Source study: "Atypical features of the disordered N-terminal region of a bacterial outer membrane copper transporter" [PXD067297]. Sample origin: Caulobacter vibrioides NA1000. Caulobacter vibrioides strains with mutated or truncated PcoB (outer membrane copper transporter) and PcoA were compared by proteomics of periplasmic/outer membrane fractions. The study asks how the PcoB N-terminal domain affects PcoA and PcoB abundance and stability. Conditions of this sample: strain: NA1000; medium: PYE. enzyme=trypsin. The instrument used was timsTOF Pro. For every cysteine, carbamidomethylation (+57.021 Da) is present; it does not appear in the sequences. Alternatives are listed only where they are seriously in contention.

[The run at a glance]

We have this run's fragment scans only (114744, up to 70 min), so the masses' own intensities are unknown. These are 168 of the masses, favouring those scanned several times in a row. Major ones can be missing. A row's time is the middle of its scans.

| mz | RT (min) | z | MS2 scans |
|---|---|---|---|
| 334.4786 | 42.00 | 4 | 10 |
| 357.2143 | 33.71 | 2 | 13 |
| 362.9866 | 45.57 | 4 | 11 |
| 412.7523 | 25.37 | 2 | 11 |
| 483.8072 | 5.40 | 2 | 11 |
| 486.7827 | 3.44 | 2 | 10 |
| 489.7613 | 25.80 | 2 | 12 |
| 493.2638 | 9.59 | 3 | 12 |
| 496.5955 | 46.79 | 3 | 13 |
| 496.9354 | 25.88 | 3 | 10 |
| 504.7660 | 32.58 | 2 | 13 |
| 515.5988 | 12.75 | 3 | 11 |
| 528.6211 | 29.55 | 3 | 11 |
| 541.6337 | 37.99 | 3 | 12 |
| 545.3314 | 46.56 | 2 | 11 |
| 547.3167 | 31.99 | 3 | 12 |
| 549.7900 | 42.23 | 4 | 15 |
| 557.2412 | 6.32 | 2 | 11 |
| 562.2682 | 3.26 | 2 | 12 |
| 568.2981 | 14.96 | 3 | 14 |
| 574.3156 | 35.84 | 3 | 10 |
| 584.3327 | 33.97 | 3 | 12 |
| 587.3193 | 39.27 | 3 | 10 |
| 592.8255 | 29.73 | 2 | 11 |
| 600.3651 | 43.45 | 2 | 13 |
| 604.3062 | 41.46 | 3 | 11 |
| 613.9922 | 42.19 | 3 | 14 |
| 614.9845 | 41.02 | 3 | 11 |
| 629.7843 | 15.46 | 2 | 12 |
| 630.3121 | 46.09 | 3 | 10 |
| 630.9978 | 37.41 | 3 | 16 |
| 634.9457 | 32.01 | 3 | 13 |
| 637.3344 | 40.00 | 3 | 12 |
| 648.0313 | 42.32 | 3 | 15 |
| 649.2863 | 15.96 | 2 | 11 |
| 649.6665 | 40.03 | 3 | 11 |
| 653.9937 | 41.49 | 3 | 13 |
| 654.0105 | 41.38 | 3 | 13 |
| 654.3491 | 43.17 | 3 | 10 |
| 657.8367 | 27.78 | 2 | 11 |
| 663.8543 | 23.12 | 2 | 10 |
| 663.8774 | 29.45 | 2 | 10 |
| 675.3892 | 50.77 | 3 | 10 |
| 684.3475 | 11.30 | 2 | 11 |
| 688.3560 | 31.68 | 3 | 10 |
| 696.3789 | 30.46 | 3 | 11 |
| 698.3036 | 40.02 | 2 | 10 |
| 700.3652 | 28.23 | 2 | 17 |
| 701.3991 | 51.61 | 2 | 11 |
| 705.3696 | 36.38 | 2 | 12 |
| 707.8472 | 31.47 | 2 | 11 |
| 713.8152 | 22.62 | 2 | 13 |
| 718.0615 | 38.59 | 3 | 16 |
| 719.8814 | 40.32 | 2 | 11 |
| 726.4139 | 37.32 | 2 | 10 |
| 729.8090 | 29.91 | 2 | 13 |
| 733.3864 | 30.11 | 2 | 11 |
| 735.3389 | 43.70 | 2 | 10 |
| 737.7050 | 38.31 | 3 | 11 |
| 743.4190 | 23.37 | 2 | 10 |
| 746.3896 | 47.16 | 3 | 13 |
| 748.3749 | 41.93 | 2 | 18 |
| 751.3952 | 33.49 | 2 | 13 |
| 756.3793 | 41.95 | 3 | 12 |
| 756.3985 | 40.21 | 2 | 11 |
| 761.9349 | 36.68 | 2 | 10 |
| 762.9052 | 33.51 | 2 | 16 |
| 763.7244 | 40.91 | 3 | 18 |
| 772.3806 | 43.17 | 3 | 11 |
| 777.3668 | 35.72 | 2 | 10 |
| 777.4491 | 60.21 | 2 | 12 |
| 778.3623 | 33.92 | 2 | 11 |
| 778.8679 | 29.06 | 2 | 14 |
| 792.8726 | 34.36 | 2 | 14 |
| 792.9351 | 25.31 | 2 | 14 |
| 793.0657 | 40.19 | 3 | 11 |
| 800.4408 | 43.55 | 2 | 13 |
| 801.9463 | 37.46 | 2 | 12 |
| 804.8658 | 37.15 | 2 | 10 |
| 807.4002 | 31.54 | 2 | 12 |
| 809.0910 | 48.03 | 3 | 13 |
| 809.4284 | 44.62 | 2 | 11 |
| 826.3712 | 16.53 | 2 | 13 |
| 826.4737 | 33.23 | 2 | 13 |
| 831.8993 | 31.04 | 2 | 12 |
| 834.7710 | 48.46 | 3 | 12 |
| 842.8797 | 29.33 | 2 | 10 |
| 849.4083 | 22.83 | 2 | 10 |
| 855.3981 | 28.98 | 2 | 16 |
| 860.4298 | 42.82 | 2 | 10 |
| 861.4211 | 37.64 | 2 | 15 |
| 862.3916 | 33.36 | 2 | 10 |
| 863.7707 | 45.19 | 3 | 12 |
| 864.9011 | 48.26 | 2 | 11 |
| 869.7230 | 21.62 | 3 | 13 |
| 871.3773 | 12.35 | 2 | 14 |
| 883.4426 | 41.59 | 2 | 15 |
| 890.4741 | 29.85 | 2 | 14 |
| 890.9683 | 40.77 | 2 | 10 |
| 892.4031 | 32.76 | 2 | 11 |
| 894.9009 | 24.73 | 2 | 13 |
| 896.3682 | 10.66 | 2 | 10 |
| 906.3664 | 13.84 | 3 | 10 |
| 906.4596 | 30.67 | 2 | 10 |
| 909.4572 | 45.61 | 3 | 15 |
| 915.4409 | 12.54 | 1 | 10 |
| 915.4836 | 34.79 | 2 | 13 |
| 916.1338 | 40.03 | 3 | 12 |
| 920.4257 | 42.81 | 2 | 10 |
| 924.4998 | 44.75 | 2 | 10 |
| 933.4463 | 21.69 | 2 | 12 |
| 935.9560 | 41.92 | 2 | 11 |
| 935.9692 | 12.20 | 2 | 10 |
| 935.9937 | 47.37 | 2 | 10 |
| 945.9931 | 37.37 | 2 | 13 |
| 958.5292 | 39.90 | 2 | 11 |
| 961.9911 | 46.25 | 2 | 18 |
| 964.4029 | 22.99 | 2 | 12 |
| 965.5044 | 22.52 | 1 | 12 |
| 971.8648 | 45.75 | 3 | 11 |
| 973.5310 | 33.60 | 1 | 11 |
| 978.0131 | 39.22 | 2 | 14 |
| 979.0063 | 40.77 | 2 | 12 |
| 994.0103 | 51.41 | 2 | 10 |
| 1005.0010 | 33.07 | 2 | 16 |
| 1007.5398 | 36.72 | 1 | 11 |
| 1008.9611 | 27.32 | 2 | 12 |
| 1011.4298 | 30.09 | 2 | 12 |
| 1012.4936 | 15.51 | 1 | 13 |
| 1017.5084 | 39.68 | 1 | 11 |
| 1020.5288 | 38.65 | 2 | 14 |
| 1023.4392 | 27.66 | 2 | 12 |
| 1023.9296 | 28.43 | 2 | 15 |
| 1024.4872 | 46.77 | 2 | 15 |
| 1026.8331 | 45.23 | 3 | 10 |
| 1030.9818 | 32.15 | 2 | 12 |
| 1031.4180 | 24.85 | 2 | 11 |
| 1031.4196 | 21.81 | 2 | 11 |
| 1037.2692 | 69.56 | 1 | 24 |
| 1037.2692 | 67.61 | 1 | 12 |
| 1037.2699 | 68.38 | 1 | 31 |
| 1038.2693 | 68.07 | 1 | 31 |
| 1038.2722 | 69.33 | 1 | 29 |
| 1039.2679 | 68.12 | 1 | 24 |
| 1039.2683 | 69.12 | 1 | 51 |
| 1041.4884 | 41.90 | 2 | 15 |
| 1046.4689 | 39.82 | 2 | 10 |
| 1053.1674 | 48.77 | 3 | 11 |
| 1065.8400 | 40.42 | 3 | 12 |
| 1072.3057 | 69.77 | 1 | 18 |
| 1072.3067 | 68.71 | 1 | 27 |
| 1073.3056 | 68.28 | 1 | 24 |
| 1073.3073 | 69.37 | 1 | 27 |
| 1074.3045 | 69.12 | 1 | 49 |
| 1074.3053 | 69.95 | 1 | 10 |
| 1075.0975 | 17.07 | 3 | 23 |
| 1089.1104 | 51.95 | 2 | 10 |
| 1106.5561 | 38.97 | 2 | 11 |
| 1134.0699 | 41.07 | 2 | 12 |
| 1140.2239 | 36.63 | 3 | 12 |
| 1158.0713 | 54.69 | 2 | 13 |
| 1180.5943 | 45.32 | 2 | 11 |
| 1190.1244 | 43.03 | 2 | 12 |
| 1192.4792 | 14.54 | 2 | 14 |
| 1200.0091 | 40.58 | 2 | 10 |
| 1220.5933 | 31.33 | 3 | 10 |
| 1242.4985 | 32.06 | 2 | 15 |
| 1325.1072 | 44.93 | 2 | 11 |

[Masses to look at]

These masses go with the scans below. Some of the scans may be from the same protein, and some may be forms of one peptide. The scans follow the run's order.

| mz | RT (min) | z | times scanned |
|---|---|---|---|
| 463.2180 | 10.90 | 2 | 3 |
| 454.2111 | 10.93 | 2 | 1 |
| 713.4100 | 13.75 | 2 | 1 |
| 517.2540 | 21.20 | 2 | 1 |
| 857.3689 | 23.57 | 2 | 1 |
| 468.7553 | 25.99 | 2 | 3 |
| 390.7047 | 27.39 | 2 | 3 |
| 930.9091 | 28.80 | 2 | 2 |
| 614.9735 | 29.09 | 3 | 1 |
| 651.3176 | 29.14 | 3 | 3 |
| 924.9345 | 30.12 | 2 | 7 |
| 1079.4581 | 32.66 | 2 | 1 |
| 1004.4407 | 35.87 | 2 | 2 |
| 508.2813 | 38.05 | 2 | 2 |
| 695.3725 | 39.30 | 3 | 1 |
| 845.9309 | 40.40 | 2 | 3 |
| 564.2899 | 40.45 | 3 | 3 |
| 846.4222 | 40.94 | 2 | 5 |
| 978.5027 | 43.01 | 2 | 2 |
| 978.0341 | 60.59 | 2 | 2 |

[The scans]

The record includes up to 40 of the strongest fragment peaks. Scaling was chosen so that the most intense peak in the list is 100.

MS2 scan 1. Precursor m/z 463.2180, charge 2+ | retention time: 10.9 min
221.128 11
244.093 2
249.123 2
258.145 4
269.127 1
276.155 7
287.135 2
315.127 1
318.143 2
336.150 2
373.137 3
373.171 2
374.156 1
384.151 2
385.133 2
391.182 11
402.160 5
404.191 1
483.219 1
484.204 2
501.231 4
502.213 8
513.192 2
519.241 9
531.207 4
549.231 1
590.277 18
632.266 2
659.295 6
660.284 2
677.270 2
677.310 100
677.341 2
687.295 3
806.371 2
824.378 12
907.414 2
Sequence: TFSAQDEK, confident
Protein: DUF3576 domain-containing protein (CCNA_03864, A0A0H3CEJ8)
Fragment annotation: [(677.310, "y6"), (590.277, "y5"), (824.378, "y7"), (221.128, "a2"), (391.182, "y3"), (519.241, "y4"), (502.213, "y4-NH3"), (276.155, "y2"), (659.295, "y6-H2O"), (402.160, "int SAQD"), (501.231, "y4-H2O"), (258.145, "y2-H2O"), (373.137, "int QDE"), (249.123, "b2"), (287.135, "int SAQ"), (318.143, "b3-H2O"), (660.284, "y6-NH3"), (806.371, "y7-H2O"), (244.093, "int QD"), (632.266, "b6-H2O"), (373.171, "y3-H2O"), (374.156, "y3-NH3"), (269.127, "int SAQ-H2O"), (315.127, "int AQD")]

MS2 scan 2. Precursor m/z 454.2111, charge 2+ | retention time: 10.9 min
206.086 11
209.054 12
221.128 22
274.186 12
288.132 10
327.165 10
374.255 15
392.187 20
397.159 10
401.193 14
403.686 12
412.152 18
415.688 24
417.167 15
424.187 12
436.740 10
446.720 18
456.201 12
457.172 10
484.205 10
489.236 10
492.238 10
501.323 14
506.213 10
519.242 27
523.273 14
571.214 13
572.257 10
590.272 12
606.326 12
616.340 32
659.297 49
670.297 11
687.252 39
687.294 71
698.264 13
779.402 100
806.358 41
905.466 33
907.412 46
Relative to scan 1, the neutral mass is about 18.01 Da lighter. The peaks in common include that scan's y4 and y5. Moved by the same mass: scan 1's y6 to 659.297, y7 to 806.358.
Sequence: TFS[-18.0106]AQDEK, possible; alternatively TFSAQD[-18.0106]EK, unlikely; alternatively TFSAQDE[-18.0106]K, unlikely
Localization is not certain.
Protein: DUF3576 domain-containing protein (CCNA_03864, A0A0H3CEJ8)
Fragment annotation, taking the likeliest candidate: [(659.297, "y6"), (907.412, "precursor"), (806.358, "y7"), (519.242, "y4"), (221.128, "a2"), (403.686, "y7(2+)"), (590.272, "y5"), (572.257, "y5-H2O"), (288.132, "int FS[-18.0106]A")]

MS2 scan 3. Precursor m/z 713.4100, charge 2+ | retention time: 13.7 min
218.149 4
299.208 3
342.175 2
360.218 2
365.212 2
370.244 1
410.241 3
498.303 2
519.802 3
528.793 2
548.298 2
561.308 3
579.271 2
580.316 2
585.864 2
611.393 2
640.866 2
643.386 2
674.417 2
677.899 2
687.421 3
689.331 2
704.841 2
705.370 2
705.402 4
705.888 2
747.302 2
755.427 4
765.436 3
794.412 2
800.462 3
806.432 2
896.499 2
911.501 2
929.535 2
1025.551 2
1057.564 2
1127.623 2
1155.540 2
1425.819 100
Sequence: AKVAQQQAAGAALAK, probable
Protein: Lipoprotein (CCNA_01445, A0A0H3C6J5)
Fragment annotation: [(1425.819, "precursor"), (218.149, "y2"), (800.462, "y9"), (299.208, "b3"), (1127.623, "y12"), (528.793, "y11(2+)"), (677.899, "y14(2+)"), (498.303, "b5"), (911.501, "y10-NH3"), (896.499, "b9"), (548.298, "b12(2+)"), (370.244, "b4")]

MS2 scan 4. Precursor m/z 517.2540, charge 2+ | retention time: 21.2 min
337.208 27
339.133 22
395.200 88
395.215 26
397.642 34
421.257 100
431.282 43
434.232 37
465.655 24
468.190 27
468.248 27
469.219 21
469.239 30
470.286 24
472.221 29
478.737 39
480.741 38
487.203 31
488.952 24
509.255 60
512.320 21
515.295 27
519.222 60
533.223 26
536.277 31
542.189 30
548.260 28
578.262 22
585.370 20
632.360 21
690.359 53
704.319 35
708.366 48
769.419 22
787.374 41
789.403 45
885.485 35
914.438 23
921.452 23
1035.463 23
Sequence: GATNGPDFVR, probable
Protein: Exopolyphosphatase GppA (CCNA_01686, A0A0H3C8J7)
Fragment annotation: [(421.257, "y3"), (690.359, "y6"), (787.374, "y7-NH3"), (536.277, "y4")]

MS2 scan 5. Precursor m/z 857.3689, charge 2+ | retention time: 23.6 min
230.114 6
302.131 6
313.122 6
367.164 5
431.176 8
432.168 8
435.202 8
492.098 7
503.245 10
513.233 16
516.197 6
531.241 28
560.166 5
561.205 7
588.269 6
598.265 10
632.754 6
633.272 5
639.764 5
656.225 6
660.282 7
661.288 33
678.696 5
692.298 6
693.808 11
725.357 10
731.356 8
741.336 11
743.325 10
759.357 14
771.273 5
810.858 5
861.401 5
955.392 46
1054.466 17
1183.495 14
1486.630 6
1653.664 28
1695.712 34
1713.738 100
Sequence: TQSDVEVQDNYMER, confident
Protein: Ribonucleoside-diphosphate reductase subunit beta (CCNA_00261, A0A0H3C4U9)
Fragment annotation: [(1713.738, "precursor"), (955.392, "y7"), (531.241, "b5"), (1054.466, "y8"), (513.233, "b5-H2O"), (759.357, "b7"), (1183.495, "y9"), (741.336, "b7-H2O"), (503.245, "a5"), (598.265, "y4"), (731.356, "a7"), (435.202, "y3"), (431.176, "int SDVE"), (432.168, "b4"), (660.282, "b6"), (230.114, "b2"), (633.272, "y10-NH3(2+)")]

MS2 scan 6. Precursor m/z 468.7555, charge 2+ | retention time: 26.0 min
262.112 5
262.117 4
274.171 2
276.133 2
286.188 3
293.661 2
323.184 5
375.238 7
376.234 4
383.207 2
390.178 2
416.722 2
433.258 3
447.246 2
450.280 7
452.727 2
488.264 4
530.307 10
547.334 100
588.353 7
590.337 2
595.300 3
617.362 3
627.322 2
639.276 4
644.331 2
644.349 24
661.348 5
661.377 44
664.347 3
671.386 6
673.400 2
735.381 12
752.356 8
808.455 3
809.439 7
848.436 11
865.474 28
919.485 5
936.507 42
Sequence: AGFNPFKR, confident
Protein: DUF3576 domain-containing protein (CCNA_03864, A0A0H3CEJ8)
Fragment annotation: [(547.334, "y4"), (661.377, "y5"), (936.507, "precursor"), (865.474, "y7"), (644.349, "y5-NH3"), (848.436, "y7-NH3"), (530.307, "y4-NH3"), (450.280, "y3"), (262.117, "int FN"), (808.455, "y6"), (286.188, "y2-NH3"), (433.258, "y3-NH3"), (390.178, "b4"), (276.133, "b3"), (274.171, "y4(2+)")]

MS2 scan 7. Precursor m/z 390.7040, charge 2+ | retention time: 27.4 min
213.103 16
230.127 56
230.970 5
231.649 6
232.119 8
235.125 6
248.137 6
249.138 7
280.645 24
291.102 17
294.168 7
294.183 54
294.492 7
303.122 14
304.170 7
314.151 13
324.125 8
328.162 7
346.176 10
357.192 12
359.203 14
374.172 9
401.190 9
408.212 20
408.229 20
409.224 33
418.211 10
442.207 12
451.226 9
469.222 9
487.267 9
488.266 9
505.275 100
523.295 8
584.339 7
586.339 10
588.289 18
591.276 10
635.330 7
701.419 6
Sequence: not identified

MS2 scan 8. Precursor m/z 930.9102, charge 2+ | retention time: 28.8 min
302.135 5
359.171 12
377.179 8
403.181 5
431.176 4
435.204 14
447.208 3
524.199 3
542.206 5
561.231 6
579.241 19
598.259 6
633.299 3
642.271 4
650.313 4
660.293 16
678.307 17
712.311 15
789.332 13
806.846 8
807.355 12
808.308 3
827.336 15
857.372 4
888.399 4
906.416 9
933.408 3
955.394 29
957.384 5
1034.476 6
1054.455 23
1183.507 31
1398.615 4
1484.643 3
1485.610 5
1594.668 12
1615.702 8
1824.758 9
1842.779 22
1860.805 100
Relative to scan 5, this peptide measures about 147.08 Da heavier. Recurring here: scan 5's y3, y4, y7, y8 and y9. Shifted by that mass: scan 5's b4 to 579.241 (b5 here), b6 to 807.355 (b7 here).
Sequence: FTQSDVEVQDNYMER, confident
Protein: Ribonucleoside-diphosphate reductase subunit beta (CCNA_00261, A0A0H3C4U9)
Fragment annotation: [(1860.805, "precursor"), (1183.507, "y9"), (955.394, "y7"), (1054.455, "y8"), (579.241, "b5"), (678.307, "b6"), (660.293, "b6-H2O"), (827.336, "y6"), (712.311, "y5"), (435.204, "y3"), (789.332, "b7-H2O"), (807.355, "b7"), (1594.668, "y13-H2O"), (359.171, "b3-H2O"), (906.416, "b8"), (377.179, "b3"), (806.846, "y13(2+)"), (561.231, "b5-H2O"), (1034.476, "b9"), (598.259, "y4"), (302.135, "int SDV"), (857.372, "y14(2+)"), (650.313, "a6"), (888.399, "b8-H2O"), (431.176, "int SDVE"), (1484.643, "y12")]

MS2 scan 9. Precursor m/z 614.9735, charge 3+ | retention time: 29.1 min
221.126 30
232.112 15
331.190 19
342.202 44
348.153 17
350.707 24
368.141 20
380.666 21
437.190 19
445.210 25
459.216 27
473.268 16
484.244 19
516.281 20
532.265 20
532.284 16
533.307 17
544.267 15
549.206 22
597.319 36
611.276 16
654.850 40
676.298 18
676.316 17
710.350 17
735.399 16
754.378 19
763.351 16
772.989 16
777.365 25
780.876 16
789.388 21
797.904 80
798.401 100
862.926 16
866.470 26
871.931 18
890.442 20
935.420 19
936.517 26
Sequence: TFSAQDEKAGFNPFKR, probable
Protein: DUF3576 domain-containing protein (CCNA_03864, A0A0H3CEJ8)
Fragment annotation: [(798.401, "y14(2+) isotope"), (797.904, "y14(2+)"), (654.850, "y11(2+)"), (597.319, "y10(2+)"), (221.126, "a2"), (936.517, "y8"), (445.210, "b8-H2O(2+)"), (789.388, "y14-NH3(2+)"), (532.265, "y14(3+)"), (331.190, "y5(2+)"), (754.378, "y13(2+)"), (710.350, "y12-NH3(2+)"), (862.926, "y15-NH3(2+)")]

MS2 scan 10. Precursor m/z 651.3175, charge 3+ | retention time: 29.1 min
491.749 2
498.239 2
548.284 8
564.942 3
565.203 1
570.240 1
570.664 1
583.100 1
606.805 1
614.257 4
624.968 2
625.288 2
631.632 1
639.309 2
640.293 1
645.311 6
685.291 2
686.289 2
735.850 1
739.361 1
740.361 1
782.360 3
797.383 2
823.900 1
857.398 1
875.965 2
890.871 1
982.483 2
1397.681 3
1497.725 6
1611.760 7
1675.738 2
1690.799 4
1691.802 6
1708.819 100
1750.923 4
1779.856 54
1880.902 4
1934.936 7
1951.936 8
Sequence: ATAPNTWDLKDSEAYAAK, probable
Protein: Lipoprotein (CCNA_01445, A0A0H3C6J5)
Fragment annotation: [(1708.819, "y15"), (1779.856, "y16"), (548.284, "y10(2+)"), (1951.936, "precursor"), (1611.760, "y14"), (1691.802, "y15-NH3"), (645.311, "precursor-H2O(3+)"), (1497.725, "y13"), (1880.902, "y17"), (1690.799, "y15-H2O"), (614.257, "int PNTWD"), (797.383, "y14-H2O(2+)"), (982.483, "y9"), (491.749, "y9(2+)"), (740.361, "y13-H2O(2+)"), (739.361, "y7")]

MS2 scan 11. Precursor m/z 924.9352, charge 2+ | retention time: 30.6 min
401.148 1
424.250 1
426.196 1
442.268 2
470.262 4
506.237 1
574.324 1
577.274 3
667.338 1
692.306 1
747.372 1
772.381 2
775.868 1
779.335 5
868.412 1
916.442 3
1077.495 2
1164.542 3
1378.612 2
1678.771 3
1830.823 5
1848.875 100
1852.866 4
Sequence: LGEGLSQSGQLSDAAMER, confident
Protein: Exopolyphosphatase GppA (CCNA_01686, A0A0H3C8J7)
Fragment annotation: [(1848.875, "precursor"), (779.335, "y7"), (470.262, "b5"), (1678.771, "y16"), (577.274, "y5"), (1164.542, "y11"), (916.442, "precursor-NH3(2+)"), (442.268, "a5"), (772.381, "b8"), (1077.495, "y10"), (692.306, "y6"), (667.338, "b7-H2O"), (868.412, "y17(2+)"), (506.237, "y4")]

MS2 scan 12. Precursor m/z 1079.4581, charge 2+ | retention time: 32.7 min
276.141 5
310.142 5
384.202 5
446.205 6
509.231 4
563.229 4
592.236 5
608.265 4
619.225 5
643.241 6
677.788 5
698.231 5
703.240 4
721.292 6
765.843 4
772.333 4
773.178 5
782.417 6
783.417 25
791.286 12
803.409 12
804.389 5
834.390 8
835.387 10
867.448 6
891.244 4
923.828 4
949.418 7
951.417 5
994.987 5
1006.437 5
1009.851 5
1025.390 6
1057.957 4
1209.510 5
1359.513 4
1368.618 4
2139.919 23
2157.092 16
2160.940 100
Sequence: SPEETSCYAALDLGTNNCR, probable
Protein: Exopolyphosphatase GppA (CCNA_01686, A0A0H3C8J7)
Fragment annotation: [(791.286, "b7"), (834.390, "y7"), (949.418, "y8"), (1025.390, "b9"), (1209.510, "b11")]

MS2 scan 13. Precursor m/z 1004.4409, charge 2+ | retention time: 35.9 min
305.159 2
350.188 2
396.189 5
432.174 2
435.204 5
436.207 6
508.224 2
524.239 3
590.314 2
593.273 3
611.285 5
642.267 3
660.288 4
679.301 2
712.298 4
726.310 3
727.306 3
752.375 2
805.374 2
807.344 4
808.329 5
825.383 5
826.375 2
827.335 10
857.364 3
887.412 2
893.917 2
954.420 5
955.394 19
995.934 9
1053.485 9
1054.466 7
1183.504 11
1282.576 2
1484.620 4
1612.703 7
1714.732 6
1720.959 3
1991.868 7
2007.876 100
Against scan 8, the neutral mass is about 147.06 Da heavier. Recurring here: scan 8's y3, y5, y6, y7, y8, y9, y12 and y14(2+). Moved by the same mass: scan 8's b5 to 726.310 (b6 here), b6 to 825.383 (b7 here), b7 to 954.420 (b8 here), b8 to 1053.485 (b9 here).
Sequence: FFTQSDVEVQDNYMER, confident
Protein: Ribonucleoside-diphosphate reductase subunit beta (CCNA_00261, A0A0H3C4U9)
Fragment annotation: [(2007.876, "precursor"), (955.394, "y7"), (1183.504, "y9"), (827.335, "y6"), (995.934, "precursor-NH3(2+)"), (1053.485, "b9"), (1612.703, "y13"), (1054.466, "y8"), (611.285, "b5"), (396.189, "b3"), (825.383, "b7"), (954.420, "b8"), (435.204, "y3"), (712.298, "y5"), (1484.620, "y12"), (593.273, "b5-H2O"), (857.364, "y14(2+)"), (726.310, "b6"), (1282.576, "y10"), (432.174, "int TQSD")]

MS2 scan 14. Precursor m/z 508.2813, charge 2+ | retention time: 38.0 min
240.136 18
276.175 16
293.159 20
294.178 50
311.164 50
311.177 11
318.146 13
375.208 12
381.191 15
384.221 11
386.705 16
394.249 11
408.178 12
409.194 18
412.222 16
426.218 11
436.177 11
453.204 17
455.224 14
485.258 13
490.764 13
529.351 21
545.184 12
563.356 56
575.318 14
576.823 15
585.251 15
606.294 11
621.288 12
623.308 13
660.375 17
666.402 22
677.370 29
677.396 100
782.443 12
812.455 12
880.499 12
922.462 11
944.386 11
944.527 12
Sequence: AD[-18.0106]GLNVAVFK, probable
Protein: DUF3576 domain-containing protein (CCNA_03864, A0A0H3CEJ8)
Fragment annotation: [(677.396, "y6"), (563.356, "y5"), (294.178, "y2"), (453.204, "b5"), (660.375, "y6-NH3"), (623.308, "b7"), (944.527, "y9"), (436.177, "b5-NH3"), (606.294, "b7-NH3"), (384.221, "int GLNV")]

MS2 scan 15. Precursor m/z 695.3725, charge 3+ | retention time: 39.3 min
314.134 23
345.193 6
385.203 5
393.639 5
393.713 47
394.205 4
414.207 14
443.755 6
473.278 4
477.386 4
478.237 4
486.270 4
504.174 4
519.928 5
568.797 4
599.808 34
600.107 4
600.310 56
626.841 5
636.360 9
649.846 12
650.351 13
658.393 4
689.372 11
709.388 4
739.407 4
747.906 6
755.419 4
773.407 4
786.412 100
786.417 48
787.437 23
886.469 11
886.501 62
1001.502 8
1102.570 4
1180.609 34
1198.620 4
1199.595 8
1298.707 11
Sequence: KFSDIPVVPTDVPTDGQIR, probable
Protein: Lipoprotein (CCNA_01445, A0A0H3C6J5)
Fragment annotation: [(786.412, "y7"), (886.501, "b8"), (600.310, "b11(2+)"), (393.713, "y7(2+)"), (599.808, "y11(2+)"), (1180.609, "y11-H2O"), (787.437, "b7"), (314.134, "int PTD"), (650.351, "b12(2+) isotope"), (649.846, "b12(2+)"), (689.372, "precursor-H2O(3+)"), (1298.707, "b12"), (443.755, "b8(2+)"), (345.193, "b3-H2O"), (478.237, "b4"), (473.278, "y4"), (1198.620, "y11")]

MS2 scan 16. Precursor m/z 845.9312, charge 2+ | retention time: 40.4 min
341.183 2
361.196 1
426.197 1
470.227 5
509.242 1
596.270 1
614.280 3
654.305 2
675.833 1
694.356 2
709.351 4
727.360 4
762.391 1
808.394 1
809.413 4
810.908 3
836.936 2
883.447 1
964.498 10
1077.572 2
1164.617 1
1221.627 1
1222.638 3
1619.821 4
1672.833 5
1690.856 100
Sequence: APATEGSIGVNGYLWR, confident
Protein: DUF3576 domain-containing protein (CCNA_03864, A0A0H3CEJ8)
Fragment annotation: [(1690.856, "precursor"), (964.498, "y8"), (470.227, "b5"), (727.360, "b8"), (1619.821, "y15"), (709.351, "b8-H2O"), (614.280, "b7"), (341.183, "b4"), (836.936, "precursor-H2O(2+)"), (1077.572, "y9"), (694.356, "y5"), (509.242, "b6-H2O"), (596.270, "b7-H2O"), (675.833, "y12(2+)"), (808.394, "y6"), (361.196, "y2"), (1221.627, "y11"), (883.447, "b10"), (1164.617, "y10")]

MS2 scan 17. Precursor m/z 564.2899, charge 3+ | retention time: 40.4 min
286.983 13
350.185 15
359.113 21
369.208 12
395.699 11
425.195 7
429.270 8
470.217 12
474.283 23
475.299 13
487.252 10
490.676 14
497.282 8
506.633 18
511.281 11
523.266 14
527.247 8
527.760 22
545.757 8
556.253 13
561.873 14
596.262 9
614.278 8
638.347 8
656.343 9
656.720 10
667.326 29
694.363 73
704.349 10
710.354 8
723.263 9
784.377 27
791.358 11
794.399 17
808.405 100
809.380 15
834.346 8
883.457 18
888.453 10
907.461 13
Same neutral mass as scan 16, at another charge and at about the same time. The peaks in common include that scan's b5, b7, b10, y5 and y6.
Sequence: APATEGSIGVNGYLWR, probable
Protein: DUF3576 domain-containing protein (CCNA_03864, A0A0H3CEJ8)
Fragment annotation: [(808.405, "y6"), (694.363, "y5"), (667.326, "y12-NH3(2+)"), (784.377, "b9"), (474.283, "y3"), (883.457, "b10"), (907.461, "y7"), (470.217, "b5"), (596.262, "b7-H2O"), (527.247, "b6"), (614.278, "b7")]

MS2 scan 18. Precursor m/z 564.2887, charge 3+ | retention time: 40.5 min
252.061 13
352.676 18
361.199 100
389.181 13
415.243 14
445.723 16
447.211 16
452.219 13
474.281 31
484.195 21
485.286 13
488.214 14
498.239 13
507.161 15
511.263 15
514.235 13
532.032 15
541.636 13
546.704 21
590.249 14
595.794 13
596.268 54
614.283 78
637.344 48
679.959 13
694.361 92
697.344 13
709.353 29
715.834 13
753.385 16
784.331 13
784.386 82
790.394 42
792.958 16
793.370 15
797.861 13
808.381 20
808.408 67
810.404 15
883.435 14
Same neutral mass as scan 16, at another charge and at about the same time. The peaks in common include that scan's b7, b10, y2, y5 and y6.
Sequence: APATEGSIGVNGYLWR, confident
Protein: DUF3576 domain-containing protein (CCNA_03864, A0A0H3CEJ8)
Fragment annotation: [(361.199, "y2"), (694.361, "y5"), (784.386, "b9"), (614.283, "b7"), (808.408, "y6"), (596.268, "b7-H2O"), (637.344, "y4"), (474.281, "y3"), (709.353, "b8-H2O"), (445.723, "y7-NH3(2+)"), (753.385, "y14-NH3(2+)"), (810.404, "y15(2+)"), (883.435, "b10"), (452.219, "b5-H2O")]

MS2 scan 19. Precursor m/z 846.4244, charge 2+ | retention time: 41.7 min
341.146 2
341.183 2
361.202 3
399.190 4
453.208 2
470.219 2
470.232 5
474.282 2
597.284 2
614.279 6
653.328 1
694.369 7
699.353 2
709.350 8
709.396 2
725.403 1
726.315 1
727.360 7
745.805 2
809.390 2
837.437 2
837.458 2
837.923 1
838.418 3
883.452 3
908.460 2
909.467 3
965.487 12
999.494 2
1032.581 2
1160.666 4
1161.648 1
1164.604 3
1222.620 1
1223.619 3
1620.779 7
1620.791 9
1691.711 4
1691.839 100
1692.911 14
Compared with scan 17, the neutral mass is about 0.99 Da heavier. Recurring here: that scan's b5, b7, b10, y3 and y5. Moved by the same mass: scan 17's y6 to 809.390, y7 to 908.460.
Sequence: APATEGSIGVN[+0.9840]GYLWR, confident
Protein: DUF3576 domain-containing protein (CCNA_03864, A0A0H3CEJ8)
Fragment annotation: [(1691.839, "precursor"), (965.487, "y8"), (1620.791, "y15"), (709.350, "b8-H2O"), (694.369, "y5"), (727.360, "b8"), (614.279, "b7"), (399.190, "int PATE"), (883.452, "b10"), (361.202, "y2"), (474.282, "y3"), (809.390, "y6"), (908.460, "y7"), (341.183, "b4"), (470.219, "b5"), (837.923, "precursor-NH3(2+)"), (1222.620, "y11")]

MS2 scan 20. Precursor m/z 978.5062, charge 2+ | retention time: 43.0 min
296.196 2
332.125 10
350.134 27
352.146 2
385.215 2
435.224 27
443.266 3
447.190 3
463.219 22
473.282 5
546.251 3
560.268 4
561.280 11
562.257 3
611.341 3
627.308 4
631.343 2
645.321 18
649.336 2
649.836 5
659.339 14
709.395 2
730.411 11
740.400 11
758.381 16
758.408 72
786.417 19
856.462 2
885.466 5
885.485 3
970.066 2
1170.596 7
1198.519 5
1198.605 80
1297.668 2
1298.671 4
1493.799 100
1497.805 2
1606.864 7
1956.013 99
Compared with scan 15, this peptide measures about 128.10 Da lighter. Recurring here: that scan's y4, y7 and y11. Moved by the same mass: scan 15's b4 to 350.134 (b3 here), b7 to 659.339 (b6 here), b8 to 758.408 (b7 here), b12 to 1170.596 (b11 here).
Sequence: FSDIPVVPTDVPTDGQIR, probable
Protein: Lipoprotein (CCNA_01445, A0A0H3C6J5)
Fragment annotation: [(1493.799, "y14"), (1956.013, "precursor"), (1198.605, "y11"), (758.408, "b7"), (435.224, "a4"), (350.134, "b3"), (463.219, "b4"), (786.417, "y7"), (659.339, "b6"), (730.411, "a7"), (740.400, "b7-H2O"), (332.125, "b3-H2O"), (1170.596, "b11"), (1606.864, "y15"), (473.282, "y4"), (560.268, "b5"), (885.485, "y8"), (649.336, "y12(2+)"), (296.196, "int PVV"), (631.343, "a6"), (1297.668, "y12")]

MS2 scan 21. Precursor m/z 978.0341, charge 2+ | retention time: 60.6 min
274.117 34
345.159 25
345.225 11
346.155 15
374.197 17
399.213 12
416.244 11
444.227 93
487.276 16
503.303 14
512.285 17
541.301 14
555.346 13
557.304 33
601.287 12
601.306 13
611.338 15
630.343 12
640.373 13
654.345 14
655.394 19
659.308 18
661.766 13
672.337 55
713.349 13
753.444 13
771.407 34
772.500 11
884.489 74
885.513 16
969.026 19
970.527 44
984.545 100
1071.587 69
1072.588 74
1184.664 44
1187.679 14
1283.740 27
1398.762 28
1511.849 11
Sequence: AAMAVLDVLSPAELASAVAR, confident
Protein: Holliday junction branch migration complex subunit RuvA (ruvA, B8H455)
Fragment annotation: [(984.545, "y10"), (444.227, "b5"), (884.489, "b9"), (1072.588, "y11 isotope"), (1071.587, "y11"), (672.337, "b7"), (1184.664, "y12"), (771.407, "b8"), (274.117, "b3"), (557.304, "b6"), (1398.762, "y14"), (1283.740, "y13"), (345.159, "b4"), (969.026, "precursor-H2O(2+)"), (345.225, "y3"), (1511.849, "y15")]

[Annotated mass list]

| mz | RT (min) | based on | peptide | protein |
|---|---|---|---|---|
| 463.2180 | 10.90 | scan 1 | TFSAQDEK | DUF3576 domain-containing protein (A0A0H3CEJ8) |
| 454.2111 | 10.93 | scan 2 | TFS[-18.0106]AQDEK (site uncertain) | DUF3576 domain-containing protein (A0A0H3CEJ8) |
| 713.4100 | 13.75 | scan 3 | AKVAQQQAAGAALAK | Lipoprotein (A0A0H3C6J5) |
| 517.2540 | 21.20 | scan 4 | GATNGPDFVR | Exopolyphosphatase GppA (A0A0H3C8J7) |
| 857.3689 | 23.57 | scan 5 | TQSDVEVQDNYMER | Ribonucleoside-diphosphate reductase subunit beta (A0A0H3C4U9) |
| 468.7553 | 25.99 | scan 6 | AGFNPFKR | DUF3576 domain-containing protein (A0A0H3CEJ8) |
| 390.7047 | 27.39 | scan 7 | unassigned | - |
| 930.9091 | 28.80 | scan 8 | FTQSDVEVQDNYMER | Ribonucleoside-diphosphate reductase subunit beta (A0A0H3C4U9) |
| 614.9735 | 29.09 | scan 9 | TFSAQDEKAGFNPFKR | DUF3576 domain-containing protein (A0A0H3CEJ8) |
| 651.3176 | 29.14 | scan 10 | ATAPNTWDLKDSEAYAAK | Lipoprotein (A0A0H3C6J5) |
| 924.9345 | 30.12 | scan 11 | LGEGLSQSGQLSDAAMER | Exopolyphosphatase GppA (A0A0H3C8J7) |
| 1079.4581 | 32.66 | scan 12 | SPEETSCYAALDLGTNNCR | Exopolyphosphatase GppA (A0A0H3C8J7) |
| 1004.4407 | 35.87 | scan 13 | FFTQSDVEVQDNYMER | Ribonucleoside-diphosphate reductase subunit beta (A0A0H3C4U9) |
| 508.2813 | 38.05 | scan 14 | AD[-18.0106]GLNVAVFK | DUF3576 domain-containing protein (A0A0H3CEJ8) |
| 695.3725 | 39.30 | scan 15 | KFSDIPVVPTDVPTDGQIR | Lipoprotein (A0A0H3C6J5) |
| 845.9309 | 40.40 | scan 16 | APATEGSIGVNGYLWR | DUF3576 domain-containing protein (A0A0H3CEJ8) |
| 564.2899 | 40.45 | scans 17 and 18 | APATEGSIGVNGYLWR | DUF3576 domain-containing protein (A0A0H3CEJ8) |
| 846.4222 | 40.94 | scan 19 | APATEGSIGVN[+0.9840]GYLWR | DUF3576 domain-containing protein (A0A0H3CEJ8) |
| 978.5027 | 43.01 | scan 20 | FSDIPVVPTDVPTDGQIR | Lipoprotein (A0A0H3C6J5) |
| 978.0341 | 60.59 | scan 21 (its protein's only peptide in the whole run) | AAMAVLDVLSPAELASAVAR | ruvA (rests on one peptide) |

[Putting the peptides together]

- Scans 1, 2, 6, 9, 14, 16, 17, 18 and 19: 5 peptides of DUF3576 domain-containing protein (CCNA_03864, A0A0H3CEJ8). These scans cover residues 40-55, 62-77 and 126-135 of its 175 residues.
- Scans 3, 10, 15 and 20: 4 peptides of Lipoprotein (CCNA_01445, A0A0H3C6J5). These scans cover residues 55-106 of its 146 residues.
- Scans 4, 11 and 12: 3 peptides of Exopolyphosphatase GppA (CCNA_01686, A0A0H3C8J7). These scans cover residues 18-36, 59-76 and 106-115 of its 368 residues.
- Scans 5, 8 and 13: 3 peptides of Ribonucleoside-diphosphate reductase subunit beta (CCNA_00261, A0A0H3C4U9). These scans cover residues 71-86 of its 347 residues.